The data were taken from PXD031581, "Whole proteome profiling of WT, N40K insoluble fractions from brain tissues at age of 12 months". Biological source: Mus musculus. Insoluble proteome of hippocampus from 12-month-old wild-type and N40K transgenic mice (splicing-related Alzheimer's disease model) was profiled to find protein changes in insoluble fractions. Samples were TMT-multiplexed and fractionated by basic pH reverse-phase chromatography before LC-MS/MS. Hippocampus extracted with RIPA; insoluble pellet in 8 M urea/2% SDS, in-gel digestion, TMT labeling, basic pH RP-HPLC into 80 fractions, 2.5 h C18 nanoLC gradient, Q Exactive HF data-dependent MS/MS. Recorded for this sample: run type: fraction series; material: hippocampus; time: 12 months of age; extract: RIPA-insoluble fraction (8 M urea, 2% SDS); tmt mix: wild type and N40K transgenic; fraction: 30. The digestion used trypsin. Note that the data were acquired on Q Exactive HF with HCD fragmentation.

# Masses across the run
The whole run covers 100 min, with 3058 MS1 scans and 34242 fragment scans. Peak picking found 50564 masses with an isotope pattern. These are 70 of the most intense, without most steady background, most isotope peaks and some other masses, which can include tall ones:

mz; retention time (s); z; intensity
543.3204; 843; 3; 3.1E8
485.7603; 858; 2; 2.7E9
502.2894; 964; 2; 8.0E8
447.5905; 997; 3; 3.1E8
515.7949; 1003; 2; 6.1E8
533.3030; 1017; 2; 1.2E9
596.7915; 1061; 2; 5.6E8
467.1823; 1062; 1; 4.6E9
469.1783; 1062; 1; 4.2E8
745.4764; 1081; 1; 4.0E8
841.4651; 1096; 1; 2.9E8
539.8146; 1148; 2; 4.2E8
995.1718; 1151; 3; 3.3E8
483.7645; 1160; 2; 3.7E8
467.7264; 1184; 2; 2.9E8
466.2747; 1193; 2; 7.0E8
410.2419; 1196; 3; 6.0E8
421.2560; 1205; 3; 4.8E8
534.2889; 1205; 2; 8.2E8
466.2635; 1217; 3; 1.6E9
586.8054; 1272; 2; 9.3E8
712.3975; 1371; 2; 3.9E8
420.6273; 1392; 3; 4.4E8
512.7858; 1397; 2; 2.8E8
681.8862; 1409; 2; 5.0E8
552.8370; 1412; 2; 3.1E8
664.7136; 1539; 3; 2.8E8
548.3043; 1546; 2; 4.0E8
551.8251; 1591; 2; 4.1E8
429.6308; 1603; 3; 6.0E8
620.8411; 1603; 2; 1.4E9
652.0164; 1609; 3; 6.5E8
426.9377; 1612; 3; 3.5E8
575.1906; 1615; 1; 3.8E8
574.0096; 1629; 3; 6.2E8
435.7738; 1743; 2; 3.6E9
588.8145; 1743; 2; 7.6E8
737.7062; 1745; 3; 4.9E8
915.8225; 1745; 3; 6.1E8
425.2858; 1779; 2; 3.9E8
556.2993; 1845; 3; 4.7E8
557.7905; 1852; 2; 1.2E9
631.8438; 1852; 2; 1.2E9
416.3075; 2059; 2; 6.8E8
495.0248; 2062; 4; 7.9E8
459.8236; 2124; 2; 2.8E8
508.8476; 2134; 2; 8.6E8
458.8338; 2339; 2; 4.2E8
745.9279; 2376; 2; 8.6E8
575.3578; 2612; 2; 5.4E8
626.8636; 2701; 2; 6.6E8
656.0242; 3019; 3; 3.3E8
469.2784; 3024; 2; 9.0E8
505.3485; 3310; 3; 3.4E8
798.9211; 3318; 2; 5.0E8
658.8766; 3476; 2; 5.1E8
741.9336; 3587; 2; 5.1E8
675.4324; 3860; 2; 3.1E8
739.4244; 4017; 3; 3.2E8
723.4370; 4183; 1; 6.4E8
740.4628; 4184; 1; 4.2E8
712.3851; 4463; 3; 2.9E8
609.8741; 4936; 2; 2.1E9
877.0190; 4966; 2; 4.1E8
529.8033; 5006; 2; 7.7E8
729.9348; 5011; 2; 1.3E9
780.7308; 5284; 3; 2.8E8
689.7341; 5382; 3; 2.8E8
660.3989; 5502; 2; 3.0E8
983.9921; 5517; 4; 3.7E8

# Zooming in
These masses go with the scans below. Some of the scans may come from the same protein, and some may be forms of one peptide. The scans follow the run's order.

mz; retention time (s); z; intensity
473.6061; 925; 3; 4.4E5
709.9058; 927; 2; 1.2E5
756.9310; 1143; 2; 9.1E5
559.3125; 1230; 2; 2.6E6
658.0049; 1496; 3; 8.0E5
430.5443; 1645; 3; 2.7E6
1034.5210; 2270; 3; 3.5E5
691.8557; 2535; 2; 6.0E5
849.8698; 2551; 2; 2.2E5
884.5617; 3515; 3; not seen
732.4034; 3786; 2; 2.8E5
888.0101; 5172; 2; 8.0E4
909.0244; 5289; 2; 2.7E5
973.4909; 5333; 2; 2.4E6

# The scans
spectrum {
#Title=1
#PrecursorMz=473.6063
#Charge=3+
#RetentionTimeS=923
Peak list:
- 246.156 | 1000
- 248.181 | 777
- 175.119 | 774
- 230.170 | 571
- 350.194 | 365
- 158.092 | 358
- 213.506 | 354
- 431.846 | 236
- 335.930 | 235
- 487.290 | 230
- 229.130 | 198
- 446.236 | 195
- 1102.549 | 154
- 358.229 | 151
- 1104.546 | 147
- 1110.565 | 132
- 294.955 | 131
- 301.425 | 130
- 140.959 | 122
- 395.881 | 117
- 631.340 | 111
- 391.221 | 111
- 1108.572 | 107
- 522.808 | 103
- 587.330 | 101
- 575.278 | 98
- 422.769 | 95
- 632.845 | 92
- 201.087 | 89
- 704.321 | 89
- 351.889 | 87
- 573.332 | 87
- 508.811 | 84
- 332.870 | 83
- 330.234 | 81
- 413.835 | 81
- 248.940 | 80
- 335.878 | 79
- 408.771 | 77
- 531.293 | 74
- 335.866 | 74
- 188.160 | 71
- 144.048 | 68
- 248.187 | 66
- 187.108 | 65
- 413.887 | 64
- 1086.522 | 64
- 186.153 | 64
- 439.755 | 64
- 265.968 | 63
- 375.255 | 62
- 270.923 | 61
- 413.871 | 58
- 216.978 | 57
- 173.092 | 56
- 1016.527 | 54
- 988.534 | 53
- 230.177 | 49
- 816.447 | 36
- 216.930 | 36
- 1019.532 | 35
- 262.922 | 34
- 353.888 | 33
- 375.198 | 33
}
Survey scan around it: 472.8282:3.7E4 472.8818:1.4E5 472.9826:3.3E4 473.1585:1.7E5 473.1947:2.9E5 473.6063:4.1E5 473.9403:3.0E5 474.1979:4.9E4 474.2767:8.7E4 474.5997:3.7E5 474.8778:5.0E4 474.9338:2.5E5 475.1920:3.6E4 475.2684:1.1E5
Identified fragments:
y(1)-NH3 158.092
y(1) 175.119
y(2)-NH3 229.130
intact tag 230.170
y(2) 246.156
a(1) 330.234
b(1) 358.229
y(3) 375.198
b(3)^2 422.769
y(4) 446.236
b(4)^2 487.290
b(5)^2 522.808
y(7)^2 531.293
y(5) 575.278
b(6)^2 587.330
y(6) 704.321
Likeliest peptide: (tmt)-QK(tmt)EEAEAR, probability 99%
From: MAP7 domain-containing protein 1 (Map7d1, A2AJI0)

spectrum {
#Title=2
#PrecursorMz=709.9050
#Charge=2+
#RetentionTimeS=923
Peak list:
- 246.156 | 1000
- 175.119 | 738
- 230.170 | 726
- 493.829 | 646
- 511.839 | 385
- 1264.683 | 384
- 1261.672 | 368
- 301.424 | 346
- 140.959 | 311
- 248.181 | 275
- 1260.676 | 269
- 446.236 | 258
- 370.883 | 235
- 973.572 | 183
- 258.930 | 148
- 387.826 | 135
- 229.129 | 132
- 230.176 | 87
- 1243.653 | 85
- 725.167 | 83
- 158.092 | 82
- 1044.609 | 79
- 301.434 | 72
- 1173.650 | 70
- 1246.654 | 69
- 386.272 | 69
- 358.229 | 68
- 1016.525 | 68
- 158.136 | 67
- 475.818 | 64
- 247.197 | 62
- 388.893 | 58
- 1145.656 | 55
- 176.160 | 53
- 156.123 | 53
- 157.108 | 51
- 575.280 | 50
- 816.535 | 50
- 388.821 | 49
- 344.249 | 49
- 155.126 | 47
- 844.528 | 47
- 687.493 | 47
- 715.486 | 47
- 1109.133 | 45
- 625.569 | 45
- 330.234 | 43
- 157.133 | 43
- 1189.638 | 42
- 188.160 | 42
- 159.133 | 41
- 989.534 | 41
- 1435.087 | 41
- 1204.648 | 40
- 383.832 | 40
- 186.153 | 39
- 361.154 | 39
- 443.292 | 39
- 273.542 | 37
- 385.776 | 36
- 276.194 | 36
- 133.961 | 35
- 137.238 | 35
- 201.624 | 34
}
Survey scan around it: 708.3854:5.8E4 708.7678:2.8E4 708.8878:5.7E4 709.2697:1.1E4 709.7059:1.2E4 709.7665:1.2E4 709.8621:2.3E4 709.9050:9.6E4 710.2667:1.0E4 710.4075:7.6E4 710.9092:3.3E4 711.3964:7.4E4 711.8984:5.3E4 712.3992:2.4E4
Same neutral mass as scan 1, at another charge and at about the same time. The peaks in common include scan 1's b(1), y(1), y(2), y(4) and y(5).
Identified fragments:
y(1)-H2O 157.108
y(1)-NH3 158.092
y(1) 175.119
y(2)-NH3 229.129
intact tag 230.170
y(2) 246.156
a(1) 330.234
b(1) 358.229
y(4) 446.236
y(5) 575.280
a(2) 687.493
b(2) 715.486
a(3) 816.535
b(3) 844.528
b(4) 973.572
b(5) 1044.609
a(6) 1145.656
b(6) 1173.650
Likeliest peptide: (tmt)-QK(tmt)EEAEAR, probability 99%
From: MAP7 domain-containing protein 1 (Map7d1, A2AJI0)

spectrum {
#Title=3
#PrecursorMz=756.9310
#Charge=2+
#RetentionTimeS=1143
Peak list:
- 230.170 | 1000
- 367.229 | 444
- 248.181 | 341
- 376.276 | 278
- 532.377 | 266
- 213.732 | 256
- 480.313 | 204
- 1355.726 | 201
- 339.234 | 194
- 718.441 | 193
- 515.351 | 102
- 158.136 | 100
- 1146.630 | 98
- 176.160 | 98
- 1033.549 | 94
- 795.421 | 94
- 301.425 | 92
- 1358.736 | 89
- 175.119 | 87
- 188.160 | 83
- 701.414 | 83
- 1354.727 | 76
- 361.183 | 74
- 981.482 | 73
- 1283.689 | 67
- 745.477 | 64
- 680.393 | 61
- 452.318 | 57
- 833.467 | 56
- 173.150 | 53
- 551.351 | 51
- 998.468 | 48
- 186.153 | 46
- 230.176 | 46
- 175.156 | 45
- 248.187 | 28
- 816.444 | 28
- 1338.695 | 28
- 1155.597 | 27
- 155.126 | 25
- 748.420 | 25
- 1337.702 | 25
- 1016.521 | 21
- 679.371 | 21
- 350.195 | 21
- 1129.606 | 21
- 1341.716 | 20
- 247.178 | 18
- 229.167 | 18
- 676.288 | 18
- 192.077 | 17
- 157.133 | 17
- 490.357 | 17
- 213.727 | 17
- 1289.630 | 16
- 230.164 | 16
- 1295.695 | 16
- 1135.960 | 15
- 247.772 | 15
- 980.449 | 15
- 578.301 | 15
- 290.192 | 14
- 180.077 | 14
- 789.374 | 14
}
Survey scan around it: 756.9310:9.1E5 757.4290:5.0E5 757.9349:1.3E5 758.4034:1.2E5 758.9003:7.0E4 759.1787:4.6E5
Identified fragments:
intact tag 230.170
a(1) 339.234
b(1) 367.229
y(1) 376.276
a(2) 452.318
b(2) 480.313
y(2)-NH3 515.351
y(2) 532.377
b(3) 551.351
b(4) 680.393
y(4)-NH3 701.414
y(4) 718.441
parent-NH3^2 748.420
b(5) 795.421
y(5)-NH3 816.444
y(5) 833.467
b(7) 981.482
y(7)-NH3 1016.521
y(7) 1033.549
y(8)-NH3 1129.606
y(8) 1146.630
Likeliest peptide: (tmt)-HIAEDADRK(tmt), probability 99%
From: Tropomyosin alpha-1 chain (Tpm1, P58771)

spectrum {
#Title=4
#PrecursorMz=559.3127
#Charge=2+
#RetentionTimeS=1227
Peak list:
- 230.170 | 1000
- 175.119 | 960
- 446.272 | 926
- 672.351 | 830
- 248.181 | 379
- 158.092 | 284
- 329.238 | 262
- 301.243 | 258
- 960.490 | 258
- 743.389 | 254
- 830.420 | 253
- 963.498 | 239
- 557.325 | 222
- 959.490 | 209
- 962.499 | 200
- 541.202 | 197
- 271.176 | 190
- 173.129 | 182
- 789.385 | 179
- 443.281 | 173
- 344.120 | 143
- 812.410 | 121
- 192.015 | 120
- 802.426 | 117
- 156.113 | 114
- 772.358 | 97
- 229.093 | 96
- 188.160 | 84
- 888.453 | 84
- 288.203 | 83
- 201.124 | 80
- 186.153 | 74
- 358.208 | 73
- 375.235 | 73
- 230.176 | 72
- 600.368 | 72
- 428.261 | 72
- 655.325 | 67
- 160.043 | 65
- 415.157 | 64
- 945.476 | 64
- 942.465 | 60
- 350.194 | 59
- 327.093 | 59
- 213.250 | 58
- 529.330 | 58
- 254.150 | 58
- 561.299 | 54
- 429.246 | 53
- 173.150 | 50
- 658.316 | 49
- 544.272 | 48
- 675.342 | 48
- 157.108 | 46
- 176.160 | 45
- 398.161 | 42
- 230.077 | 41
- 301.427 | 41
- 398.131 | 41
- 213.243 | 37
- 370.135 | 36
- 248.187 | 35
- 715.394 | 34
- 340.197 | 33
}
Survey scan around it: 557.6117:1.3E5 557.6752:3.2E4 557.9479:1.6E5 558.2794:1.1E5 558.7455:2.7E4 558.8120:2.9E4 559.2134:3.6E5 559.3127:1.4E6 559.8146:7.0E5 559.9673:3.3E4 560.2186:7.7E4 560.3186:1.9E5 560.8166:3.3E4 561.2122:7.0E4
Identified fragments:
y(1)-H2O 157.108
y(1)-NH3 158.092
internal-SL-CO 173.129
y(1) 175.119
internal-SL 201.124
internal-NN 229.093
internal-ND 230.077
intact tag 230.170
y(2)-NH3 271.176
y(2) 288.203
a(1) 301.243
b(1) 329.238
internal-NND 344.120
y(3)-NH3 358.208
y(3) 375.235
internal-NNDA 415.157
y(4)-H2O 428.261
y(4)-NH3 429.246
b(2) 443.281
y(4) 446.272
a(3) 529.330
y(5)-NH3 544.272
b(3) 557.325
y(5) 561.299
b(4)-NH3 655.325
y(6)-NH3 658.316
b(4) 672.351
y(6) 675.342
a(5) 715.394
b(5) 743.389
y(7)-NH3 772.358
y(7) 789.385
a(6) 802.426
b(6)-H2O 812.410
b(6) 830.420
Likeliest peptide: (tmt)-VNNDASLR, probability 99%
From: Girdin (Ccdc88a, Q5SNZ0)

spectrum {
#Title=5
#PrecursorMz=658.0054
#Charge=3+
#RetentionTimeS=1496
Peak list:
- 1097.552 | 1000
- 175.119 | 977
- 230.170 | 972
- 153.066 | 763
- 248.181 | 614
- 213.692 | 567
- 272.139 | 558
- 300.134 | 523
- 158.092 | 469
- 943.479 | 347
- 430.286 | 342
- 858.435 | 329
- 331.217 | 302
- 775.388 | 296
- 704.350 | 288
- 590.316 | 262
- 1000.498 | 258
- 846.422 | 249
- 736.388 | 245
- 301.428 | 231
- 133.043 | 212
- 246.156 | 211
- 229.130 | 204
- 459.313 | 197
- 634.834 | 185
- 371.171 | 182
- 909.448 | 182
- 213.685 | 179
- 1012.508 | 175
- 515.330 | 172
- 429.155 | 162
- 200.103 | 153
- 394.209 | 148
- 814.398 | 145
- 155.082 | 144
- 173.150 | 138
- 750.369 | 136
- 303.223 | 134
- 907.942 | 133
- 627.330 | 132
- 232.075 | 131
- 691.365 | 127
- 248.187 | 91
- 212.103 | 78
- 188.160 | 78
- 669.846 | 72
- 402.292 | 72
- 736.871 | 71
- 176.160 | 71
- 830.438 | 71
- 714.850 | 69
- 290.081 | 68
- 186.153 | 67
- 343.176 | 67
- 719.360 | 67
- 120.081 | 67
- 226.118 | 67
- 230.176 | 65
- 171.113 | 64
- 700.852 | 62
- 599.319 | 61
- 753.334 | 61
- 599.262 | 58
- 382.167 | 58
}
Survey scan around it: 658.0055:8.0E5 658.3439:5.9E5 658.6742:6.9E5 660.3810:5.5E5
Identified fragments:
imm C(cam) 133.043
internal-PG 155.082
y(1)-NH3 158.092
internal-VA 171.113
y(1) 175.119
internal-AQ 200.103
internal-GPA 226.118
y(2)-NH3 229.130
intact tag 230.170
internal-AC(cam) 232.075
y(2) 246.156
internal-C(cam)E 290.081
a(1) 303.223
b(1) 331.217
internal-PGPAA 394.209
a(2) 402.292
b(2) 430.286
b(3) 590.316
internal-PAAC(cam)AQ 599.262
b(9)^2 599.319
y(12)^2 627.330
b(10)^2 634.834
a(4) 691.365
y(6) 704.350
b(11)^2 714.850
b(4) 719.360
b(12)^2 750.369
y(7) 775.388
b(13)^2 814.398
y(8) 846.422
b(5)-NH3 858.435
y(9) 943.479
y(10) 1000.498
b(7)-NH3 1012.508
y(11) 1097.552
Likeliest peptide: (tmt)-TVC(cam)ERPGPAAC(cam)AQVAR, probability 99%
From: ubiquitinyl hydrolase 1 (Usp35, M0QWN7)

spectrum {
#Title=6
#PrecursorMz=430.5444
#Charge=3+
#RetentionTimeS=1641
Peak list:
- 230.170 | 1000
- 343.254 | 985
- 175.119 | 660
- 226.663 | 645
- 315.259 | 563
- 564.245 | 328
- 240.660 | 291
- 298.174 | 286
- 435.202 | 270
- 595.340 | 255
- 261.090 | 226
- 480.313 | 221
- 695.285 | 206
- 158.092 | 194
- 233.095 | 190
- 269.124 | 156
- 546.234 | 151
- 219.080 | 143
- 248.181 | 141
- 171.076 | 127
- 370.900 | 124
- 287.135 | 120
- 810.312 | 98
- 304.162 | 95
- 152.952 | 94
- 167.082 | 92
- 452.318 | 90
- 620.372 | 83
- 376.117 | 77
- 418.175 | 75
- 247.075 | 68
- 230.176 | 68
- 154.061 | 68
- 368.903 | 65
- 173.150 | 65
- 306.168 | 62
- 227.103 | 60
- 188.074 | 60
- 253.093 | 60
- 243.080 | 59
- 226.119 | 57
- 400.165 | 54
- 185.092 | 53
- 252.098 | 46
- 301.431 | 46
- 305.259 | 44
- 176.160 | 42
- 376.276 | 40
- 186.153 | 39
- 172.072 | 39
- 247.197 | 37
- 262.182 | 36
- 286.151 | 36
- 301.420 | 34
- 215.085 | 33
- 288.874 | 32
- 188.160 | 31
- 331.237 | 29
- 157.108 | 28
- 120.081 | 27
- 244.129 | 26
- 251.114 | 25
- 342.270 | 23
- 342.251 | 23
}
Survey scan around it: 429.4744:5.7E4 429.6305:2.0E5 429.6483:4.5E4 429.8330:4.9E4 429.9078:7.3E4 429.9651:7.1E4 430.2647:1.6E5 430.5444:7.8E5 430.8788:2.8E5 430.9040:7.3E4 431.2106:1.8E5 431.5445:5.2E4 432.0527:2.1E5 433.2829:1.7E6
Identified fragments:
y(1)-H2O 157.108
y(1)-NH3 158.092
y(1) 175.119
internal-DM-CO 219.080
intact tag 230.170
internal-ME-CO 233.095
b(2)^2 240.660
internal-ME-H2O 243.080
internal-DM 247.075
internal-HD 253.093
internal-ME 261.090
y(2)-H2O 286.151
y(2)-NH3 287.135
b(3)^2 298.174
y(2) 304.162
a(1) 315.259
b(1) 343.254
internal-DME 376.117
y(3)-NH3 418.175
y(3) 435.202
a(2) 452.318
b(2) 480.313
y(4)-H2O 546.234
y(4) 564.245
b(3) 595.340
y(5) 695.285
y(6) 810.312
Likeliest peptide: (tmt)-LHDMEMER, probability 99%
From: Girdin (Ccdc88a, Q5SNZ0)

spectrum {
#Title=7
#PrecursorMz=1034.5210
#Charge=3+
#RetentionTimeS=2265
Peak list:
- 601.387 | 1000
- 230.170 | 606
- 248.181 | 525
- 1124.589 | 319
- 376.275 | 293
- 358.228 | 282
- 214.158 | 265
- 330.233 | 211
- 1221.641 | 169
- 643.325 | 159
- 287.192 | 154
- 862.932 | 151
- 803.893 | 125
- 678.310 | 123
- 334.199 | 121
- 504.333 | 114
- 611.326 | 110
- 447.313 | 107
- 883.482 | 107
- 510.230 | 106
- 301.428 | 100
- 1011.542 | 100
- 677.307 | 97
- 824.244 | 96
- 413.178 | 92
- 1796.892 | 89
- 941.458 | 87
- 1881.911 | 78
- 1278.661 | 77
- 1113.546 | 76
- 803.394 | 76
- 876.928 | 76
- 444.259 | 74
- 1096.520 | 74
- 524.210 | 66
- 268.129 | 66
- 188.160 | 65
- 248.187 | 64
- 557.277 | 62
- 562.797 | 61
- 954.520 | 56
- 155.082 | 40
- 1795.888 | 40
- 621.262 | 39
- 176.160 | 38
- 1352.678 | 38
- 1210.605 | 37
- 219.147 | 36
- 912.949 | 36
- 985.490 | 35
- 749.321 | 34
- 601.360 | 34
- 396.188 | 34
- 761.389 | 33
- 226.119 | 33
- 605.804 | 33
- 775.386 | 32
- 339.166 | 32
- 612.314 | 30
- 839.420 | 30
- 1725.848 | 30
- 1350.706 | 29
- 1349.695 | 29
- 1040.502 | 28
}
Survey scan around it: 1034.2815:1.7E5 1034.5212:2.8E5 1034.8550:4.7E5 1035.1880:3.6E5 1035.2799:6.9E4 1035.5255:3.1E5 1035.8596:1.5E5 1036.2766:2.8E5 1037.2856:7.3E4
Identified fragments:
intact tag 230.170
b(1) 287.192
b(10)^2 562.797
b(11)^2 611.326
b(5)-NH3 643.325
b(10) 1124.589
b(11) 1221.641
b(12) 1278.661
Likeliest peptide: (tmt)-GTGSQGPRGPPGPPGPQGESRTGPPGSTGSR as its M+2 isotope, probability 40% / (tmt)-GTGSQGPRGPPGPPGPQ(deam)GESRTGPPGSTGSR as its M+1 isotope, probability 20%
Deamidation and a 13C precursor both add about 1 Da.
From: Collagen alpha-1(XII) chain (Col12a1, Q60847), if the peptide is right

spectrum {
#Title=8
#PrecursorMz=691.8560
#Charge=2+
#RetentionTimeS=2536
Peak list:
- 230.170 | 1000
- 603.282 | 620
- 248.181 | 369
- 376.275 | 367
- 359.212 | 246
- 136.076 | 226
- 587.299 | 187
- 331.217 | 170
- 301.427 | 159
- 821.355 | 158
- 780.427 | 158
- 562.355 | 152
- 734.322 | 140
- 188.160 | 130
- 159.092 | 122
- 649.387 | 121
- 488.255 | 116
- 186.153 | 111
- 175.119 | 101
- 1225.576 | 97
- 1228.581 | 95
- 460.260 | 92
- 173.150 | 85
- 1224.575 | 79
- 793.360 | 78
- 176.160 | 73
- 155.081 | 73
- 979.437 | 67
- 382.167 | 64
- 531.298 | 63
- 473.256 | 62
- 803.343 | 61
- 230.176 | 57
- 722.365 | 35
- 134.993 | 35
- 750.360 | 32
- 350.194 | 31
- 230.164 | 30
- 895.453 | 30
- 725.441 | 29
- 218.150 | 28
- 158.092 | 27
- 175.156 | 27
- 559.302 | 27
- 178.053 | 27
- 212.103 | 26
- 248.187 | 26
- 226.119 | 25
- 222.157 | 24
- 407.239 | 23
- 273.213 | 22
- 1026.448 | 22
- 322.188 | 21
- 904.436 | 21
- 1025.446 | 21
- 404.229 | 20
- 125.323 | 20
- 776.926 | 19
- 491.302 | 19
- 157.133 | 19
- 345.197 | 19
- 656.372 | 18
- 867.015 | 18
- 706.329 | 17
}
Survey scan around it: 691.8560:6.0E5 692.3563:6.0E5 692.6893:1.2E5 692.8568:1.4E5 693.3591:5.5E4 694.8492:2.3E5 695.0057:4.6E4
Identified fragments:
imm W 159.092
intact tag 230.170
a(1) 331.217
b(1) 359.212
y(1) 376.275
a(2) 460.260
b(2) 488.255
y(2) 562.355
b(3) 603.282
y(3) 649.387
a(4) 706.329
b(4) 734.322
y(4) 780.427
a(5) 793.360
b(5)-H2O 803.343
b(5) 821.355
y(5) 895.453
Likeliest peptide: (tmt)-EEDMSWK(tmt), probability 99%
From: BRISC and BRCA1-A complex member 1 (Babam1, Q3UI43)

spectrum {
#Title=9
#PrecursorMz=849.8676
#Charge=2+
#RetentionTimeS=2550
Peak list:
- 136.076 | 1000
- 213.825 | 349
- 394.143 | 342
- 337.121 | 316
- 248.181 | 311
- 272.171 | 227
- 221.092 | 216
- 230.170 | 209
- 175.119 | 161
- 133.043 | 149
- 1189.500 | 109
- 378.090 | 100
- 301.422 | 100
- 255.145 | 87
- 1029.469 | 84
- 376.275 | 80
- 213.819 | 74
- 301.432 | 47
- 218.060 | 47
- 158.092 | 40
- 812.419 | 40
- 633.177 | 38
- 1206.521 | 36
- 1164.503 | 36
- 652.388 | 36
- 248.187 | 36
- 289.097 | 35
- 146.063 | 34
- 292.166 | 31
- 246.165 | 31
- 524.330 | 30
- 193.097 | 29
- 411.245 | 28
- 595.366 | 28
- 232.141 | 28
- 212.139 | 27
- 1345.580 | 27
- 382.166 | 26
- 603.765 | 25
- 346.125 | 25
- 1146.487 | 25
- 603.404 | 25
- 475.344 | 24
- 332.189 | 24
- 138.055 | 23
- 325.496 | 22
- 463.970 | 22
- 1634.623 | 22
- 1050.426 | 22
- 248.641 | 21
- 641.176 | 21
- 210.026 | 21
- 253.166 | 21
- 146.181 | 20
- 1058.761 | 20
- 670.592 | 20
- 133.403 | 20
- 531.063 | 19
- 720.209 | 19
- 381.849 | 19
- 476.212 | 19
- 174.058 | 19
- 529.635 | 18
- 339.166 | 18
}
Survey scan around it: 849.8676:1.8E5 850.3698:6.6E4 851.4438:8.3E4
Identified fragments:
imm C(cam) 133.043
imm Y 136.076
a(1) 146.063
y(1)-NH3 158.092
b(1) 174.058
y(1) 175.119
internal-YG-CO 193.097
internal-C(cam)G 218.060
internal-YG 221.092
y(2)-NH3 255.145
y(2) 272.171
internal-C(cam)GA 289.097
b(2) 337.121
internal-C(cam)GC(cam) 378.090
b(3) 394.143
y(3)-NH3 411.245
y(4)-NH3 524.330
y(5)-NH3 595.366
y(10)^2 603.765
y(6)-NH3 652.388
y(7)-NH3 812.419
y(9)-NH3 1029.469
y(10)-NH3 1189.500
y(10) 1206.521
y(12)-NH3 1345.580
Likeliest peptide: (ac)-MYGVC(cam)GC(cam)C(cam)GALRPR, probability 90%
From: Protein EFR3 homolog B (Efr3b, Q6ZQ18)

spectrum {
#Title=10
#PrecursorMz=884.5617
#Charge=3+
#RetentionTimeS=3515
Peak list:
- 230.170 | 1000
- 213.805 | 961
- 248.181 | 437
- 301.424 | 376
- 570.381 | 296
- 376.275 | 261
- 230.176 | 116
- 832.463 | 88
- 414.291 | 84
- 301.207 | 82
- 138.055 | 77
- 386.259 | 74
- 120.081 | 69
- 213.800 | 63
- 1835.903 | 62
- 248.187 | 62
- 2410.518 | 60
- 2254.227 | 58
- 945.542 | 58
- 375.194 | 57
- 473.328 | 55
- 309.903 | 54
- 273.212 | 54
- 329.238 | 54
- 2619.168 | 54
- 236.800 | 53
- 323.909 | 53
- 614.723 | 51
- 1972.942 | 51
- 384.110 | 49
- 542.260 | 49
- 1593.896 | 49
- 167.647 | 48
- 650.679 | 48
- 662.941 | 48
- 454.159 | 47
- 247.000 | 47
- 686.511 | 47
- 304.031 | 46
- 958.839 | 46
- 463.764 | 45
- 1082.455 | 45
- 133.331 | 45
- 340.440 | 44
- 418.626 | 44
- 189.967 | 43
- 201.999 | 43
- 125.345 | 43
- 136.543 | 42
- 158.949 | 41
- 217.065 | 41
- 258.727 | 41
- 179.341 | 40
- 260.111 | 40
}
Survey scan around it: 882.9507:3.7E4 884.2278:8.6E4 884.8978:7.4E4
Identified fragments:
intact tag 230.170
a(1) 273.212
b(1) 301.207
y(1) 376.275
b(2) 414.291
y(2) 473.328
y(3) 570.381
b(6) 832.463
b(7) 945.542
Likeliest peptide: (tmt)-ALTESTLPK(tmt)PVQK(tmt)PPK(tmt) as its M+1 isotope, probability 90%
From: Double-stranded RNA-binding protein Staufen homolog 2 (Stau2, Q8CJ67)

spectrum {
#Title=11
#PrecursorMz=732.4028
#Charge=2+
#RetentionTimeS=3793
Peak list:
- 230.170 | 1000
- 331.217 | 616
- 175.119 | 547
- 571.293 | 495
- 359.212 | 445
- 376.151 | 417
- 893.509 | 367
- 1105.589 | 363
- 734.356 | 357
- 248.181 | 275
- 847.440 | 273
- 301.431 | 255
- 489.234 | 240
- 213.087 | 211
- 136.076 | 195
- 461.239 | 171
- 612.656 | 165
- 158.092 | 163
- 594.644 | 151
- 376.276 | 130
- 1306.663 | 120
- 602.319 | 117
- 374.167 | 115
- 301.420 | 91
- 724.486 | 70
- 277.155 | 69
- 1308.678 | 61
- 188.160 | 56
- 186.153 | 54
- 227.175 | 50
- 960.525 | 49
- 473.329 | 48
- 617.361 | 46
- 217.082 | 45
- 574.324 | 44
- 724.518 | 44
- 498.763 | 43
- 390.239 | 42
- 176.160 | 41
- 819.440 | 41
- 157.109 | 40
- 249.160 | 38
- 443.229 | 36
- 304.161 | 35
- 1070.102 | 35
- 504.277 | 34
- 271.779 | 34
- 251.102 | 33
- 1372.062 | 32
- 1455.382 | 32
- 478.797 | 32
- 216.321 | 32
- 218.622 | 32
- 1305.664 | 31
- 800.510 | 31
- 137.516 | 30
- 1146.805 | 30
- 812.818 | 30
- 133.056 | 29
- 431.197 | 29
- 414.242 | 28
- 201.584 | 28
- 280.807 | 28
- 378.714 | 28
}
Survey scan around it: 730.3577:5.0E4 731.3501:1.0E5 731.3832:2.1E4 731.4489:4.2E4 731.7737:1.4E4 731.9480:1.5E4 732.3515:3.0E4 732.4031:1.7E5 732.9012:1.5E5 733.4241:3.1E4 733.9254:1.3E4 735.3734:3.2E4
Identified fragments:
imm Y 136.076
y(1)-H2O 157.109
y(1)-NH3 158.092
y(1) 175.119
internal-PD 213.087
internal-SE 217.082
internal-IL 227.175
intact tag 230.170
internal-YI-CO 249.160
internal-YI 277.155
y(2) 304.161
a(1) 331.217
b(1) 359.212
y(3)-NH3 374.167
internal-PDY 376.151
internal-YIL 390.239
internal-PDYI 489.234
y(4) 504.277
b(3) 571.293
internal-PDYIL 602.319
y(5) 617.361
b(4) 734.356
a(5) 819.440
b(5) 847.440
y(7) 893.509
b(6) 960.525
y(9) 1105.589
Likeliest peptide: (tmt)-EPDYILLSER, probability 99%
From: Double-stranded RNA-binding protein Staufen homolog 2 (Stau2, Q8CJ67)

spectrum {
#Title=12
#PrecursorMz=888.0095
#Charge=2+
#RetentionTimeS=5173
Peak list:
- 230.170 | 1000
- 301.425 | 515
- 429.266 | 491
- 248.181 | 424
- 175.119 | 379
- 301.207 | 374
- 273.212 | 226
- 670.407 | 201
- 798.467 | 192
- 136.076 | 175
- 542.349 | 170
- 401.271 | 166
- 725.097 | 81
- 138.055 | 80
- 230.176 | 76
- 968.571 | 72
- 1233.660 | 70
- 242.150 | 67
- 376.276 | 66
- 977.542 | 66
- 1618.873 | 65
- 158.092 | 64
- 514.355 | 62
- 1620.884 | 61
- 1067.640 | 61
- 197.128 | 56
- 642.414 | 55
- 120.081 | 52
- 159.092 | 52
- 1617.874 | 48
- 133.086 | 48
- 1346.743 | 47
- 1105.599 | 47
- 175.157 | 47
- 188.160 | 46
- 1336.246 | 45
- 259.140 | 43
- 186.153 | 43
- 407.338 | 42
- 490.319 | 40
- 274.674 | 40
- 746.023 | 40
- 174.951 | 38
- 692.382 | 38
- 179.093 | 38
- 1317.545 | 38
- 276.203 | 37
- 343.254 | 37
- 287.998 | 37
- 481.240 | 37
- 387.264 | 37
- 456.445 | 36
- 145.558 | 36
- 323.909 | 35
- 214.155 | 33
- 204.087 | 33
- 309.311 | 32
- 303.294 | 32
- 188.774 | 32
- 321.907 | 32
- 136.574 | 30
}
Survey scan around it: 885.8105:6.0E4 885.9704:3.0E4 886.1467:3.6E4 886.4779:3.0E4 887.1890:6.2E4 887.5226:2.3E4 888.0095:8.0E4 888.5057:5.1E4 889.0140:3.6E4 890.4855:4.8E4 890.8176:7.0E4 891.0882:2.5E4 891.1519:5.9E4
Identified fragments:
y(1)-NH3 158.092
y(1) 175.119
internal-QL-CO 214.155
intact tag 230.170
internal-QL 242.150
y(2)-NH3 259.140
a(1) 273.212
b(1) 301.207
a(2) 401.271
b(2) 429.266
a(3) 514.355
b(3) 542.349
a(4) 642.414
b(4) 670.407
b(5) 798.467
b(7) 968.571
y(9) 977.542
b(8) 1067.640
y(10) 1105.599
y(11) 1233.660
y(12) 1346.743
Likeliest peptide: (tmt)-AQLQQLGVTLSMTR, probability 99%
From: Nuclear pore complex protein Nup54 (Nup54, Q8BTS4)

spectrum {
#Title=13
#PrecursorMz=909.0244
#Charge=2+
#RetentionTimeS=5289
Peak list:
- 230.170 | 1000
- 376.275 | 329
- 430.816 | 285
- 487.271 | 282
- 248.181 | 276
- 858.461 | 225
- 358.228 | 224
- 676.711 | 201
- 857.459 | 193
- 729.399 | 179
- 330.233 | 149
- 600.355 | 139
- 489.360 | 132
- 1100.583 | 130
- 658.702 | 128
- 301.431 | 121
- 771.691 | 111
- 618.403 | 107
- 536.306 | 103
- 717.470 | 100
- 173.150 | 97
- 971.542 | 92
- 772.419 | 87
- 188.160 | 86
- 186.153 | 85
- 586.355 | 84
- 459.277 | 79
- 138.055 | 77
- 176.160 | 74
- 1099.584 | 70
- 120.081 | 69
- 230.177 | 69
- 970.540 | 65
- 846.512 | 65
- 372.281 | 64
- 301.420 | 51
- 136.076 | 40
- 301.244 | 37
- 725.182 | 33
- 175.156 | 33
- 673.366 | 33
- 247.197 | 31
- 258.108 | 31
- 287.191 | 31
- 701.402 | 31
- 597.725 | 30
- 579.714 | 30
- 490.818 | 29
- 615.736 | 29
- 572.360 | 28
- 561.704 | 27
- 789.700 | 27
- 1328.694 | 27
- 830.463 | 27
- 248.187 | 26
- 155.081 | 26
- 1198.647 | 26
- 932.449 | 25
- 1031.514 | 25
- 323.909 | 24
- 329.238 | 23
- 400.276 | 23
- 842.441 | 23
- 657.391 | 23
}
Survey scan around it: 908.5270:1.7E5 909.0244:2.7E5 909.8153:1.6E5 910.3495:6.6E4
Identified fragments:
intact tag 230.170
a(1) 330.233
b(1) 358.228
y(1) 376.275
a(2) 459.277
b(2) 487.271
y(2) 489.360
a(3) 572.360
b(3) 600.355
y(3) 618.403
a(4) 701.402
y(4) 717.470
b(4) 729.399
y(5) 846.512
b(5) 857.459
b(5)+i 858.461
b(6) 970.540
b(6)+i 971.542
b(7) 1099.584
b(7)+i 1100.583
b(8) 1198.647
Likeliest peptide: (tmt)-QELEQIEVELK(tmt) as its M+1 isotope, probability 99%
From: Girdin (Ccdc88a, Q5SNZ0)

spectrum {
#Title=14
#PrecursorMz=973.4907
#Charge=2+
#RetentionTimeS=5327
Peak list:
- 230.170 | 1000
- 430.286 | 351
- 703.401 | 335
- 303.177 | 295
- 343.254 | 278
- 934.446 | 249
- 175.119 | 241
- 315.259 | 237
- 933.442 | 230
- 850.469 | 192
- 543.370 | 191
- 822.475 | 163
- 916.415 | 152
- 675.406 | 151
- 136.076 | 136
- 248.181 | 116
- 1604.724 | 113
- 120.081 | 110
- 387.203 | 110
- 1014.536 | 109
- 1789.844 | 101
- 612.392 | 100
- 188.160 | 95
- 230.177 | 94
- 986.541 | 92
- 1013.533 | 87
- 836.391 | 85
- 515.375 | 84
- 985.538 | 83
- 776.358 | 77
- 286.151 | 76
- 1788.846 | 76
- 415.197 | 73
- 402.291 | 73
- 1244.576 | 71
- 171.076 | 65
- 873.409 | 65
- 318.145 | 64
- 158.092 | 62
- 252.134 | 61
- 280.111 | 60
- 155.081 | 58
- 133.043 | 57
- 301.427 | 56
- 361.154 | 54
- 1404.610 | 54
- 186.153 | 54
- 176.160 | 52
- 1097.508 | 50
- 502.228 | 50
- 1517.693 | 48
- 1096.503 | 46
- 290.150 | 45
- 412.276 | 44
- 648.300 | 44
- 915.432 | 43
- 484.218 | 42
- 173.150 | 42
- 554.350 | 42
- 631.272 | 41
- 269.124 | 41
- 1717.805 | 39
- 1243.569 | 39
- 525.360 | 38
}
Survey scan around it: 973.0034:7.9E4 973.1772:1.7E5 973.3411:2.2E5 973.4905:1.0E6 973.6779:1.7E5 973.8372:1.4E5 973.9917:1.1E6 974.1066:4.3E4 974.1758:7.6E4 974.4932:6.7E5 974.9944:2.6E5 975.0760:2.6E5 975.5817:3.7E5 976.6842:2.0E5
Identified fragments:
imm F 120.081
imm C(cam) 133.043
imm Y 136.076
internal-PG 155.081
y(1)-NH3 158.092
y(1) 175.119
intact tag 230.170
internal-PPG 252.134
y(2)-NH3 286.151
y(2) 303.177
a(1) 315.259
internal-PGY 318.145
b(1) 343.254
internal-SLC(cam) 361.154
a(2) 402.291
b(2)-H2O 412.276
y(3)-NH3 415.197
b(2) 430.286
y(4)-NH3 502.228
a(3) 515.375
b(3)-H2O 525.360
b(3) 543.370
internal-PPGYSE 631.272
a(4) 675.406
b(4) 703.401
a(5) 822.475
y(7) 836.391
b(5) 850.469
y(8)-H2O 915.432
y(8)-NH3 916.415
y(8) 933.442
y(8)+i 934.446
a(6) 985.538
a(6)+i 986.541
b(6) 1013.533
b(6)+i 1014.536
y(9) 1096.503
y(9)+i 1097.508
y(10) 1243.569
Likeliest peptide: (tmt)-LSLC(cam)FYPPGYSEQR, probability 99%
From: Guanine nucleotide-binding protein-like 1 (Gnl1, P36916)

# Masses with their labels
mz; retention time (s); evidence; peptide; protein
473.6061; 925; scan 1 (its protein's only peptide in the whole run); (tmt)-QK(tmt)EEAEAR; Map7d1 (rests on one peptide)
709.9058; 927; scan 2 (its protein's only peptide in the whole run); (tmt)-QK(tmt)EEAEAR; Map7d1 (rests on one peptide)
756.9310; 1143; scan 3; (tmt)-HIAEDADRK(tmt); Tpm1
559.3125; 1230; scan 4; (tmt)-VNNDASLR; Ccdc88a
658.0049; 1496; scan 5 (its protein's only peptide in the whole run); (tmt)-TVC(cam)ERPGPAAC(cam)AQVAR; Usp35 (rests on one peptide)
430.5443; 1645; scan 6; (tmt)-LHDMEMER; Ccdc88a
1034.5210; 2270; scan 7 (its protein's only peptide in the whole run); (tmt)-GTGSQGPRGPPGPPGPQGESRTGPPGSTGSR as its M+2 isotope (only a guess); Col12a1, if the peptide is right (rests on one peptide)
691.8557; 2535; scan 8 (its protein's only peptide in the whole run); (tmt)-EEDMSWK(tmt); Babam1 (rests on one peptide)
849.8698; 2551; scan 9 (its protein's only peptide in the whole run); (ac)-MYGVC(cam)GC(cam)C(cam)GALRPR; Efr3b (rests on one peptide)
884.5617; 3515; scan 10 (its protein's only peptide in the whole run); (tmt)-ALTESTLPK(tmt)PVQK(tmt)PPK(tmt) as its M+1 isotope; Stau2 (rests on one peptide)
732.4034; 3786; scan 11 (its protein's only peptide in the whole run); (tmt)-EPDYILLSER; Stau2 (rests on one peptide)
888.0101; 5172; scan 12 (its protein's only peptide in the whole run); (tmt)-AQLQQLGVTLSMTR; Nup54 (rests on one peptide)
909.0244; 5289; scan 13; (tmt)-QELEQIEVELK(tmt) as its M+1 isotope; Ccdc88a
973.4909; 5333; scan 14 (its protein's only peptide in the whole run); (tmt)-LSLC(cam)FYPPGYSEQR; Gnl1 (rests on one peptide)

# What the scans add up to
- Scans 4, 6 and 13: 3 peptides of Girdin (Ccdc88a, Q5SNZ0). These scans cover residues 68-75, 279-289 and 391-398 of its 1873 residues.
- Scans 10 and 11: 2 peptides of Double-stranded RNA-binding protein Staufen homolog 2 (Stau2, Q8CJ67). These scans cover residues 69-84 and 323-332 of its 570 residues.